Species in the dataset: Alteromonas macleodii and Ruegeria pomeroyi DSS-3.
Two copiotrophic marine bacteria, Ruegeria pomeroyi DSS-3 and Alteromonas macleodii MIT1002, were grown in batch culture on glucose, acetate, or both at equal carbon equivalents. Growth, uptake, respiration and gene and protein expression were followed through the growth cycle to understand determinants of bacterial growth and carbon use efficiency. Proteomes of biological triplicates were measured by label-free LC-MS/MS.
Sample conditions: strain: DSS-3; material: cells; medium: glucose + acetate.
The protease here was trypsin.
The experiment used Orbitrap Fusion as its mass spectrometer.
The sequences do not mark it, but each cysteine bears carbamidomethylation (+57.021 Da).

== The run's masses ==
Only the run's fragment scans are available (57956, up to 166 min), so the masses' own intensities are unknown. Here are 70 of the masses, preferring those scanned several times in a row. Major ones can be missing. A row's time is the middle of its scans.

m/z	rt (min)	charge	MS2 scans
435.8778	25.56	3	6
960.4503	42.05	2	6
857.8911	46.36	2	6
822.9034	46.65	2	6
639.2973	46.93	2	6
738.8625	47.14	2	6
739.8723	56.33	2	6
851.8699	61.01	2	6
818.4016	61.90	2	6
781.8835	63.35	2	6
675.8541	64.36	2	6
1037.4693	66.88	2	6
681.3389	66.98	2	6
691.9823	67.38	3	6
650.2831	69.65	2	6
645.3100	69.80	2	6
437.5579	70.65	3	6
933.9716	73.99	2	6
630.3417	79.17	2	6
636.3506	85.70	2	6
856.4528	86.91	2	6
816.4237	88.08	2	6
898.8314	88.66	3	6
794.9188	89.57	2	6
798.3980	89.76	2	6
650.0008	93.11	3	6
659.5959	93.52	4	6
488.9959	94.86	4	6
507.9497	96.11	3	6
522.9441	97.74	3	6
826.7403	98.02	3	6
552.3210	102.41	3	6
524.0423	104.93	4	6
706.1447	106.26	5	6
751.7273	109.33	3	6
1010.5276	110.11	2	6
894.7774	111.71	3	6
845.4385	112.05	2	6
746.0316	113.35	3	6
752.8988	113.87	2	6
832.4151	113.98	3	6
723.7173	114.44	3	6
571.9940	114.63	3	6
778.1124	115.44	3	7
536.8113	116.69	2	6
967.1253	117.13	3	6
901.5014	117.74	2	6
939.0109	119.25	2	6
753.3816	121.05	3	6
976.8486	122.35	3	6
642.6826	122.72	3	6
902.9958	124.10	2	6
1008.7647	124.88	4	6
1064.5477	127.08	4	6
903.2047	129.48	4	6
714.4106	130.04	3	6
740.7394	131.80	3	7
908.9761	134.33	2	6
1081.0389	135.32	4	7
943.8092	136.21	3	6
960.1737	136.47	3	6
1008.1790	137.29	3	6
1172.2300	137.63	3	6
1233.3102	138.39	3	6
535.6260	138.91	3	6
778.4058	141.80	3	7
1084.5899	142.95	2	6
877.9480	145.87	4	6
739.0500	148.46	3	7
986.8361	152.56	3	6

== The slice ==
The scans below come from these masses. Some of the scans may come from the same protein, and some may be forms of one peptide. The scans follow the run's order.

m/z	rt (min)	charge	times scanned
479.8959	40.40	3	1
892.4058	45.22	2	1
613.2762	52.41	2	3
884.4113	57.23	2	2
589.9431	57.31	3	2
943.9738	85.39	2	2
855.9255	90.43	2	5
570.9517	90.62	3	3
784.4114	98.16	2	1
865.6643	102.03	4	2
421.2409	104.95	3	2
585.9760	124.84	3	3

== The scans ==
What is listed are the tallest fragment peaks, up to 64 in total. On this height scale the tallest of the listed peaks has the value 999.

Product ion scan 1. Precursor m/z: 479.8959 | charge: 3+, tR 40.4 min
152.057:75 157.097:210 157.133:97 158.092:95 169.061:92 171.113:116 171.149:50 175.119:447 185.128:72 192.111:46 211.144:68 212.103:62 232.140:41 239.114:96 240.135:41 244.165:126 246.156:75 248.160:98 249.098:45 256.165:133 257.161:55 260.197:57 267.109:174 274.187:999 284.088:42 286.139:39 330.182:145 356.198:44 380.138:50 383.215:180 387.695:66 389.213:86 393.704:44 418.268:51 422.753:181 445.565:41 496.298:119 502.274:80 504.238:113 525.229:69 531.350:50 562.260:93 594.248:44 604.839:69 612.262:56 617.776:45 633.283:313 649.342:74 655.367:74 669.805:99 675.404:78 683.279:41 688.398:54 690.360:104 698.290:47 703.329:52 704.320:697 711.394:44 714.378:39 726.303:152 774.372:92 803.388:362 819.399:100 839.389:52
Candidates:
  VSQSFDDAREAGR - 90%
Source protein: Lipoprotein (SPO2776, Q5LPS3)
Ions assigned: y1-NH3 (158.092), y1 (175.119), y2 (232.140), y6++ (330.182), y7++ (387.695), y10++ (562.260), y11-NH3++ (617.776), y12++ (669.805)
Probably co-isolated: GVVAEDDVR (2+, m/z 480.24): b2 (157.097), b3 (256.165), y2 (274.187), y3 (389.213), y4 (504.238), y5 (633.283), y6 (704.320), y7 (803.388)

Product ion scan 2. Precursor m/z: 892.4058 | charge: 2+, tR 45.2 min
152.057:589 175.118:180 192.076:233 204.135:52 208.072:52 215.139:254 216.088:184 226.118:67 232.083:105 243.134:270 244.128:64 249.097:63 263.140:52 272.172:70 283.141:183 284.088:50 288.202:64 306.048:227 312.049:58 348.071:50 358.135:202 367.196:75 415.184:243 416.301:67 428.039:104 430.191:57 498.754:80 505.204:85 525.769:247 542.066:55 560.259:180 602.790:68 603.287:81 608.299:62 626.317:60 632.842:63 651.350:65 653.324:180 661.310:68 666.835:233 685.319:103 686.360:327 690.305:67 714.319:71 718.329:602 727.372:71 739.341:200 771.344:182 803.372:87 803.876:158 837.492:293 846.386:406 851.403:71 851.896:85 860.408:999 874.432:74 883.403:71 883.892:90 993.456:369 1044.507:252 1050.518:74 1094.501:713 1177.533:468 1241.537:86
Candidates:
  IEGDKM[Oxidation]TFQGTCQRP - 99%
Source protein: Lipoprotein (SPO2776, Q5LPS3)
Ions assigned: a2 (215.139), b2 (243.134), y2 (272.172), b4 (415.184), internal-EGDK (430.191), y4 (560.259), b6-CH4SO (626.317), y11-CH4SO++ (653.324), y5 (661.310), y11++ (685.319), b6 (690.305), y6 (718.329), y13-CH4SO++ (739.341), y13++ (771.344), y7 (846.386), precursor-CH4SO++ (860.408), b8-CH4SO (874.432), precursor-H2O++ (883.403), precursor-NH3++ (883.892), y8 (993.456), y9 (1094.501), y10-CH4SO (1177.533), y10 (1241.537)

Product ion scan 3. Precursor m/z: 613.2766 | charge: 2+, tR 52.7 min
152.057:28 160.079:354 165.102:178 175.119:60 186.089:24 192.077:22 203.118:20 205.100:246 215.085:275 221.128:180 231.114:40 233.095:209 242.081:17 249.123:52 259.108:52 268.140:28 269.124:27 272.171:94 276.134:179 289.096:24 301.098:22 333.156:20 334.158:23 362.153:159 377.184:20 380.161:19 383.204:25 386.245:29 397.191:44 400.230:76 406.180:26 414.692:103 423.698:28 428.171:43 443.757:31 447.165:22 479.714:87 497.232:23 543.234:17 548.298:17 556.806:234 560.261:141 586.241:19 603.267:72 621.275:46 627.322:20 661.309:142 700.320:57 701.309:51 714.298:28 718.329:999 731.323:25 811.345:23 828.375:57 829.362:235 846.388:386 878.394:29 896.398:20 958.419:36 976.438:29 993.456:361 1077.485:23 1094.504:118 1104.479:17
Compared with scan 2, the neutral mass is about 558.26 Da lighter. Shared peaks include scan 2's y2, y4, y5, y6, y7, y8 and y9.
Candidates:
  MTFQGTCQRP - 99%
Source protein: Lipoprotein (SPO2776, Q5LPS3)
Ions assigned: internal-QG (186.089), a2 (205.100), b2-H2O (215.085), internal-TF-CO (221.128), internal-TF-H2O (231.114), b2 (233.095), internal-TF (249.123), y2 (272.171), internal-FQ (276.134), internal-CQ (289.096), internal-FQG (333.156), b3-H2O (362.153), internal-TFQ (377.184), b3 (380.161), y3-NH3 (383.204), y3 (400.230), y7-H2O++ (414.692), y7++ (423.698), internal-QGTC (447.165), y8++ (497.232), y4-NH3 (543.234), y4 (560.261), y5 (661.309), y6-H2O (700.320), y6-NH3 (701.309), y6 (718.329), y7-H2O (828.375), y7-NH3 (829.362), y7 (846.388), y8-NH3 (976.438), y8 (993.456), y9-NH3 (1077.485), y9 (1094.504)

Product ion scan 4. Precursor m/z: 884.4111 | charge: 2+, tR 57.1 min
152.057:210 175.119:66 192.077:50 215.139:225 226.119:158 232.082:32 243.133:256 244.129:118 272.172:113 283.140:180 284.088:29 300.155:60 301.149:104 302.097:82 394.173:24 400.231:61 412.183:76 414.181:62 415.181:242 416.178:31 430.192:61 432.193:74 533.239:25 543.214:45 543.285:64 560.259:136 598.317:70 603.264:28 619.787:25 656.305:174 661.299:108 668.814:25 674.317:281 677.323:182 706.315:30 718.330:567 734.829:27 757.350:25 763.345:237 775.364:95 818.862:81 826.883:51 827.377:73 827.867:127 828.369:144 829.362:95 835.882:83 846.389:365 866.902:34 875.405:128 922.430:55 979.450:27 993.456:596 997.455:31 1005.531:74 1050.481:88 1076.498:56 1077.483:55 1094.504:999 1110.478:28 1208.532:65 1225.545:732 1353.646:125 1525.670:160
Against scan 2, the neutral mass is about 15.99 Da lighter. The peaks in common include that scan's b4, y2, y4, y5, y6, y7, y8 and y9. Shifted by that mass, divided by the ion's charge: scan 2's b6 to 674.317, y10 to 1225.545, y11++ to 677.323, y13++ to 763.345.
Candidates:
  IEGDKMTFQGTCQRP - 99%
Source protein: Lipoprotein (SPO2776, Q5LPS3)
Ions assigned: a2 (215.139), b2 (243.133), internal-DK (244.129), y2 (272.172), internal-EGD-H2O (284.088), b3 (300.155), internal-GDK (301.149), internal-EGD (302.097), y3 (400.231), b4 (415.181), internal-EGDK (430.192), internal-GDKM (432.193), y4 (560.259), b6-H2O (656.305), y5 (661.299), y11-NH3++ (668.814), b6 (674.317), y11++ (677.323), y6 (718.330), y12++ (734.829), b7-H2O (757.350), y13++ (763.345), b7 (775.364), y14-H2O++ (818.862), b14++ (826.883), y14++ (827.867), y7-H2O (828.369), y7-NH3 (829.362), y7 (846.389), precursor-H2O++ (875.405), b8 (922.430), y8 (993.456), b9 (1050.481), y9-H2O (1076.498), y9-NH3 (1077.483), y9 (1094.504), y10 (1225.545), y11 (1353.646), y13 (1525.670)

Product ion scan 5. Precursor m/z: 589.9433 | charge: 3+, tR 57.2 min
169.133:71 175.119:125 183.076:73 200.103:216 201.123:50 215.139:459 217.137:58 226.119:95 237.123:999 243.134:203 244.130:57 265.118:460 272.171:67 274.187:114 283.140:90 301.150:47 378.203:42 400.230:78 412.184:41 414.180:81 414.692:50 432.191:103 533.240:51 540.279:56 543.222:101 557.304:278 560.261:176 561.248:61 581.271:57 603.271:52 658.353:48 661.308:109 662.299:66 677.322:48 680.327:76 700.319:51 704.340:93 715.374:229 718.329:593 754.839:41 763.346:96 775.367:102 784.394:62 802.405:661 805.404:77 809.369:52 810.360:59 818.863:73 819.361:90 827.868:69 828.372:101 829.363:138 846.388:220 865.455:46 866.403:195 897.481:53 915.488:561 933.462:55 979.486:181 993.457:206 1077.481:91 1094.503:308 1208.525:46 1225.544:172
The same neutral mass as scan 4, at another charge and at about the same time. The peaks in common include that scan's y6, y7, y8, y9, y10, y11++, y13++ and y14++.
Candidates:
  IEGDKMTFQGTCQRP - 99%
Source protein: Lipoprotein (SPO2776, Q5LPS3)
Ions assigned: a2 (215.139), b2 (243.134), y2 (272.171), internal-GDK (301.150), y3 (400.230), y7-H2O++ (414.692), internal-GDKM (432.191), y4 (560.261), y5 (661.308), y11++ (677.322), y6-H2O (700.319), y6 (718.329), y13-NH3++ (754.839), y13++ (763.346), b7 (775.367), y14-H2O++ (818.863), y14-NH3++ (819.361), y14++ (827.868), y7-H2O (828.372), y7-NH3 (829.363), y7 (846.388), y8 (993.457), y9-NH3 (1077.481), y9 (1094.503), y10-NH3 (1208.525), y10 (1225.544)

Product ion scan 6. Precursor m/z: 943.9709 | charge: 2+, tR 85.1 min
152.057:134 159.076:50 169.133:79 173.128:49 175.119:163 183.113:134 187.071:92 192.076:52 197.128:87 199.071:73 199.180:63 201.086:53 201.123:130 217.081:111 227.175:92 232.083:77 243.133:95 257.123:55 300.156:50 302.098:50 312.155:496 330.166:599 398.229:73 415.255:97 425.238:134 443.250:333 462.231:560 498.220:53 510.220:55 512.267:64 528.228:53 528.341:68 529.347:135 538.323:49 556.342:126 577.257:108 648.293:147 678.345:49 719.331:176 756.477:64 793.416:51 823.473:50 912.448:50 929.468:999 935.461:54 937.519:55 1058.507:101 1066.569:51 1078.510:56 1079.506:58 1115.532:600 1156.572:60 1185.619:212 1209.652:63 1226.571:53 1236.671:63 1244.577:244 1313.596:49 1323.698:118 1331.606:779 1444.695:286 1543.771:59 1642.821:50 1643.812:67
Candidates:
  LSELLSEGEPIAADSRAE - 99%
Source protein: Isethionate dissimilation regulator (iseR, Q5LQX7)
Ions assigned: internal-EG-CO (159.076), a2 (173.128), b2-H2O (183.113), internal-EG (187.071), internal-SE-H2O (199.071), internal-LL-CO (199.180), y2-H2O (201.086), b2 (201.123), internal-SE (217.081), internal-LL (227.175), internal-EL (243.133), b3-H2O (312.155), b3 (330.166), a4 (415.255), b4-H2O (425.238), b4 (443.250), y4 (462.231), b5-H2O (538.323), y5 (577.257), y6 (648.293), y7 (719.331), y9-NH3 (912.448), y9 (929.468), precursor-NH3++ (935.461), y10 (1058.507), y11 (1115.532), y12-H2O (1226.571), y12 (1244.577), y13-H2O (1313.596), y13 (1331.606), y14 (1444.695)

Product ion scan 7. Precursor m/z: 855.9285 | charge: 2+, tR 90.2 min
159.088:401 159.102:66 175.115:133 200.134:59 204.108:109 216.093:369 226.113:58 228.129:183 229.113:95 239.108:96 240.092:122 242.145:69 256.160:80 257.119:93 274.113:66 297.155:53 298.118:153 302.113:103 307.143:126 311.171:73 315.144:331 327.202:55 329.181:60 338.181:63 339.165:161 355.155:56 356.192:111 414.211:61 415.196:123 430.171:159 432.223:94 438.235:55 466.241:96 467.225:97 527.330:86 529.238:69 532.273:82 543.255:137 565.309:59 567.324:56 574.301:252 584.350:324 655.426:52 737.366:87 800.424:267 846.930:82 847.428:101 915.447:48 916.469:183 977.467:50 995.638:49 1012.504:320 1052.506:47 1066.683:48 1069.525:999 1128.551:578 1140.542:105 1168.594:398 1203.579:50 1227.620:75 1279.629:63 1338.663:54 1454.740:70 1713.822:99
Candidates:
  IDWQVGPDSEPAQLR - 99%
Source protein: Lipoprotein (SPO2776, Q5LPS3)
Ions assigned: internal-PAQ (297.155), internal-WQV (414.211), b3 (415.196), internal-DWQ (430.171), internal-DWQV (529.238), b4 (543.255), y5-NH3 (567.324), y5 (584.350), y7 (800.424), y8 (915.447), y9 (1012.504), y10-NH3 (1052.506), y10 (1069.525), y11 (1168.594), y12-NH3 (1279.629)
Probably co-isolated: QQVQVPDGLVDEVER (2+, m/z 855.93): b3 (356.192), y4 (532.273), y8 (916.469), y10 (1128.551), y11 (1227.620), y13 (1454.740)

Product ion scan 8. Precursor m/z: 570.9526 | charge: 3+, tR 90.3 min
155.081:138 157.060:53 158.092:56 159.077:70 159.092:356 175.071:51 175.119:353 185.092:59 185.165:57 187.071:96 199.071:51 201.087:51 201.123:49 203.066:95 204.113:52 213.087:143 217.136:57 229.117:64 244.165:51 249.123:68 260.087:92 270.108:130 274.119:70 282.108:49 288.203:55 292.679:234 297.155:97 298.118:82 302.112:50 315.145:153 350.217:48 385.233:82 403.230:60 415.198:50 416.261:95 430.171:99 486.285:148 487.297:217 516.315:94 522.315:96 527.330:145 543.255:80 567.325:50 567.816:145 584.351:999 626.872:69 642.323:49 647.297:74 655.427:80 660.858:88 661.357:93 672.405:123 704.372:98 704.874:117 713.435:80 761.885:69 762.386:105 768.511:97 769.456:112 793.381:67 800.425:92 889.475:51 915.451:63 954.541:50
Same neutral mass as scan 7, at another charge and at about the same time. Shared peaks include that scan's b3, b4, y5, y7 and y8.
Candidates:
  IDWQVGPDSEPAQLR - 99%
Source protein: Lipoprotein (SPO2776, Q5LPS3)
Ions assigned: internal-GP (155.081), y1-NH3 (158.092), W immonium (159.092), internal-DS-CO (175.071), y1 (175.119), internal-PD-CO (185.092), a2 (201.123), internal-DS (203.066), internal-PD (213.087), b2 (229.117), internal-GPD (270.108), internal-DW-CO (274.119), y2 (288.203), y5++ (292.679), internal-PAQ (297.155), internal-DW (302.112), internal-WQ (315.145), b3 (415.198), y3 (416.261), internal-DWQ (430.171), y4 (487.297), b4 (543.255), y5-NH3 (567.325), y5 (584.351), b5 (642.323), y7 (800.425), y8 (915.451)
Probably co-isolated: LVHAEADGFPGVIIDR (3+, m/z 570.30): b3 (350.217), y3 (403.230), y4 (516.315), y6 (672.405), y7 (769.456), b8 (793.381)

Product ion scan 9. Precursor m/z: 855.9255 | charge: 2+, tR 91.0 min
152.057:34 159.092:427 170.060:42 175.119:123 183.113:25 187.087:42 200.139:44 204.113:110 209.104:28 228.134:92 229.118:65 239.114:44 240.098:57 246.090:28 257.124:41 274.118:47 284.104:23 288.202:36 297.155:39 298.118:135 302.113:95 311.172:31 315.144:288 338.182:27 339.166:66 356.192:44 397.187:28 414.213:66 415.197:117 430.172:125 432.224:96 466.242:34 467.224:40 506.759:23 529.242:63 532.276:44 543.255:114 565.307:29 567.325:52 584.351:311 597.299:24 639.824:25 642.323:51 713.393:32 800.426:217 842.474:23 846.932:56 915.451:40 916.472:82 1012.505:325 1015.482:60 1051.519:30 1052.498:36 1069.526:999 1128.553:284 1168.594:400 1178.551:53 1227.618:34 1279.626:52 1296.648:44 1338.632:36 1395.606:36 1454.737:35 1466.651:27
Same neutral mass as scan 8, at another charge. Shared peaks include scan 8's b3, b4, b5, y1, y2, y5, y7 and y8.
Candidates:
  IDWQVGPDSEPAQLR - 99%
Source protein: Lipoprotein (SPO2776, Q5LPS3)
Ions assigned: W immonium (159.092), y1 (175.119), internal-QV-CO (200.139), internal-QV (228.134), b2 (229.118), internal-DW-CO (274.118), y2 (288.202), internal-PAQ (297.155), internal-DW (302.113), internal-WQ (315.144), b3-H2O (397.187), internal-WQV (414.213), b3 (415.197), internal-DWQ (430.172), y9++ (506.759), internal-DWQV (529.242), b4 (543.255), y5-NH3 (567.325), y5 (584.351), y12-H2O++ (639.824), b5 (642.323), y6 (713.393), y7 (800.426), y8 (915.451), y9 (1012.505), y10-H2O (1051.519), y10-NH3 (1052.498), y10 (1069.526), y11 (1168.594), y12-NH3 (1279.626), y12 (1296.648)

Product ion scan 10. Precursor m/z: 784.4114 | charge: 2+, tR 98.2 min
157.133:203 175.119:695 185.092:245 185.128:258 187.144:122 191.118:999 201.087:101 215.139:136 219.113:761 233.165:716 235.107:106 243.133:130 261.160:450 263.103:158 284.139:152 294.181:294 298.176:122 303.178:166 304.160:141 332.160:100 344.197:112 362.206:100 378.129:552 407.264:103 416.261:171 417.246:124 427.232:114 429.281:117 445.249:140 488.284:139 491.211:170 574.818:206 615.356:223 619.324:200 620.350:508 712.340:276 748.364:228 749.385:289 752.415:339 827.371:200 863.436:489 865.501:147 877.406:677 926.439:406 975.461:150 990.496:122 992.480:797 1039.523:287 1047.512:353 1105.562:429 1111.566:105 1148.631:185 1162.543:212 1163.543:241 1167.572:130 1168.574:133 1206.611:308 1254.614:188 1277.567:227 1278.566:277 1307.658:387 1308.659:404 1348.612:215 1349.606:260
Candidates:
  LFTTLENEGFIQR - 99%
Source protein: Isethionate dissimilation regulator (iseR, Q5LQX7)
Ions assigned: y1 (175.119), a2 (233.165), b2 (261.160), y2 (303.178), b3-H2O (344.197), b3 (362.206), y3 (416.261), b4-H2O (445.249), y5 (620.350), y7 (863.436), y8-NH3 (975.461), y8 (992.480), y9 (1105.562), y10 (1206.611), y11 (1307.658), y11 iso1 (1308.659)
Probably co-isolated: AFADDGIEEMALER (2+, m/z 783.86): b2 (219.113), y2 (304.160), y3 (417.246), y4 (488.284), y5 (619.324), y6 (748.364), y7 (877.406), y8 (990.496), y9 (1047.512), y10 (1162.543), y11 (1277.567), y12 (1348.612)

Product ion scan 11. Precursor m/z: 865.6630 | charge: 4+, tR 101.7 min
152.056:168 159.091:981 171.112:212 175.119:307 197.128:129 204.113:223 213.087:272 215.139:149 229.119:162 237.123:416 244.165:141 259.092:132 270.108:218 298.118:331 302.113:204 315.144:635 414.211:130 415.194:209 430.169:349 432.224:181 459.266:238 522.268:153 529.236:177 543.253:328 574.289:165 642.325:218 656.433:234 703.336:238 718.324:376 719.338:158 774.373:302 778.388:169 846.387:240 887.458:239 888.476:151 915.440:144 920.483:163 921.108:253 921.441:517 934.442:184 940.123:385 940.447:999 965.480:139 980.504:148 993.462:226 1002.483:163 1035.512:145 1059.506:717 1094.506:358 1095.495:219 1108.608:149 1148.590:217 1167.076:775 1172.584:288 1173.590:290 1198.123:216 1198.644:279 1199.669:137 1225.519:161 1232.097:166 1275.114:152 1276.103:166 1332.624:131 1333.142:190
Compared with scan 5, the neutral mass is about 1691.81 Da heavier. Shared peaks include scan 5's y6, y7, y8 and y9.
Candidates:
  IDWQVGPDSEPAQLRIEGDKMTFQGTCQRP - 90%
Source protein: Lipoprotein (SPO2776, Q5LPS3)
Ions assigned: W immonium (159.091), b2 (229.119), internal-GPD (270.108), internal-WQV (414.211), b3 (415.194), internal-DWQ (430.169), b4 (543.253), b5 (642.325), y6 (718.324), y20+++ (778.388), y7 (846.387), y24+++ (921.108), y24+++ iso1 (921.441), y25+++ (940.123), y8 (993.462), y9 (1094.506), y20++ (1167.076), y22++ (1275.114), y23++ (1332.624)

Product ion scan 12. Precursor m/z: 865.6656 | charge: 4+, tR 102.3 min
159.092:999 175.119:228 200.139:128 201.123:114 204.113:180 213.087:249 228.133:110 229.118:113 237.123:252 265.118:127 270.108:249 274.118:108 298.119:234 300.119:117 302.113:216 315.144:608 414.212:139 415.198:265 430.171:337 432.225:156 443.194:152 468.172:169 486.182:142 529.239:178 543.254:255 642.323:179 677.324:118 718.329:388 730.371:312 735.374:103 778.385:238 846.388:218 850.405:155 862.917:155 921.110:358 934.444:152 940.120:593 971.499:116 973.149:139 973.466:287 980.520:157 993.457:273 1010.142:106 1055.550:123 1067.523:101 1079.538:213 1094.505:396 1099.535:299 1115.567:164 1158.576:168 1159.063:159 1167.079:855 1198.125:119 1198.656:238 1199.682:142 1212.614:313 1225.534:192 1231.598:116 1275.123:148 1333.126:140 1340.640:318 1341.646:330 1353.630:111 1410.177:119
The same precursor as scan 11. The peaks in common include scan 11's y7, y8, y9, y20++, y20+++, y22++, y24+++ and y25+++.
Candidates:
  IDWQVGPDSEPAQLRIEGDKMTFQGTCQRP - 90%
Source protein: Lipoprotein (SPO2776, Q5LPS3)
Ions assigned: W immonium (159.092), internal-QV-CO (200.139), a2 (201.123), internal-PD (213.087), internal-QV (228.133), b2 (229.118), internal-GPD (270.108), internal-DW-CO (274.118), internal-PDS (300.119), internal-DW (302.113), internal-WQ (315.144), internal-WQV (414.212), b3 (415.198), internal-DWQ (430.171), internal-DWQV (529.239), b4 (543.254), b5 (642.323), y11++ (677.324), y6 (718.329), y20+++ (778.385), y7 (846.388), y22+++ (850.405), y24+++ (921.110), y25+++ (940.120), y26+++ (973.149), y8 (993.457), y9 (1094.505), y20-NH3++ (1158.576), y20++ (1167.079), y10 (1225.534), y21++ (1231.598), y22++ (1275.123), y11 (1353.630)

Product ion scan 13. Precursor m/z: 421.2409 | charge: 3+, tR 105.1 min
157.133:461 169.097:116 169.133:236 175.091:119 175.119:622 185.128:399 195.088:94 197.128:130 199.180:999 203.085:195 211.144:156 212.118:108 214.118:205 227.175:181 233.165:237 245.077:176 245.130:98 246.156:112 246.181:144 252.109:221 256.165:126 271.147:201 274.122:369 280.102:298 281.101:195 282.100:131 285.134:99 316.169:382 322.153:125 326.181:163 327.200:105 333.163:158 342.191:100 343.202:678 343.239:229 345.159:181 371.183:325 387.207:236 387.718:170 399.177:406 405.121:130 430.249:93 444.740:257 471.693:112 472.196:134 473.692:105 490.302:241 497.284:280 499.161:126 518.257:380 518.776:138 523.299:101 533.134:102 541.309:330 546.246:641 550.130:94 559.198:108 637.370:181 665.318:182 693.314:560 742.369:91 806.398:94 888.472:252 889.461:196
Candidates:
  LLFGGHFFPVK - 99%
Source protein: Lipoprotein (SPO2776, Q5LPS3)
Ions assigned: a2 (199.180), b2 (227.175), y2 (246.181), y6++ (387.718), y8++ (444.740), y4 (490.302), y5 (637.370), y8 (888.472)

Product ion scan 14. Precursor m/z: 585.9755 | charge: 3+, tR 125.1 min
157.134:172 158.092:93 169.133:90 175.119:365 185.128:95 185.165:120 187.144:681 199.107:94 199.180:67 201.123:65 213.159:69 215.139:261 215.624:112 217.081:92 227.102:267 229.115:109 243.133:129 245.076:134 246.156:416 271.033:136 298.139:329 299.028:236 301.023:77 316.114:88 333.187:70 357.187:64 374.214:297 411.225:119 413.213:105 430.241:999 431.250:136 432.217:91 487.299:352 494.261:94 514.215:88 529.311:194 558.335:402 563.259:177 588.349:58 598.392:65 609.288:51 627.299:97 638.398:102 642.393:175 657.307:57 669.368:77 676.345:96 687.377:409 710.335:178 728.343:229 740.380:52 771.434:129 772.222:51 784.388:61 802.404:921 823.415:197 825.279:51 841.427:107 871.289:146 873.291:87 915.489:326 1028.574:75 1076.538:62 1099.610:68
Candidates:
  TITDPEALIDEAIQAR - 99%
Source protein: Isethionate dissimilation regulator (iseR, Q5LQX7)
Ions assigned: internal-AL-CO (157.134), y1-NH3 (158.092), y1 (175.119), internal-AL (185.128), a2 (187.144), internal-PE-CO (199.107), b2 (215.139), internal-TD (217.081), internal-PE (227.102), internal-DE (245.076), y2 (246.156), internal-PEA (298.139), internal-DEA (316.114), y3-NH3 (357.187), y3 (374.214), internal-PEAL (411.225), y4 (487.299), y5 (558.335), b6 (657.307), y6-H2O (669.368), y6 (687.377), b7-H2O (710.335), b7 (728.343), y7-H2O (784.388), y7 (802.404), b8-H2O (823.415), b8 (841.427), y8 (915.489), y9 (1028.574), y10 (1099.610)

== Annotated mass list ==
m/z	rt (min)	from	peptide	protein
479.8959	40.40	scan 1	VSQSFDDAREAGR	Lipoprotein (Q5LPS3)
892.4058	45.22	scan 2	IEGDKM[Oxidation]TFQGTCQRP	Lipoprotein (Q5LPS3)
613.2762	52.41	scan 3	MTFQGTCQRP	Lipoprotein (Q5LPS3)
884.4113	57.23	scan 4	IEGDKMTFQGTCQRP	Lipoprotein (Q5LPS3)
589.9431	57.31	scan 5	IEGDKMTFQGTCQRP	Lipoprotein (Q5LPS3)
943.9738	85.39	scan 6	LSELLSEGEPIAADSRAE	iseR
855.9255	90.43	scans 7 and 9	IDWQVGPDSEPAQLR	Lipoprotein (Q5LPS3)
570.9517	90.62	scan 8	IDWQVGPDSEPAQLR	Lipoprotein (Q5LPS3)
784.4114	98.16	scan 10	LFTTLENEGFIQR	iseR
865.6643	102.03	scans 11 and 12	IDWQVGPDSEPAQLRIEGDKMTFQGTCQRP	Lipoprotein (Q5LPS3)
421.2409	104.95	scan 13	LLFGGHFFPVK	Lipoprotein (Q5LPS3)
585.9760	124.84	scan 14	TITDPEALIDEAIQAR	iseR

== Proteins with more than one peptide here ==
- Scans 1, 2, 3, 4, 5, 7, 8, 9, 11, 12 and 13: 6 peptides of Lipoprotein (SPO2776, Q5LPS3). These scans cover residues 40-50, 70-82 and 98-127 of its 127 residues.
- Scans 6, 10 and 14: 3 peptides of Isethionate dissimilation regulator (iseR, Q5LQX7). These scans cover residues 50-62, 175-190 and 251-268 of its 268 residues.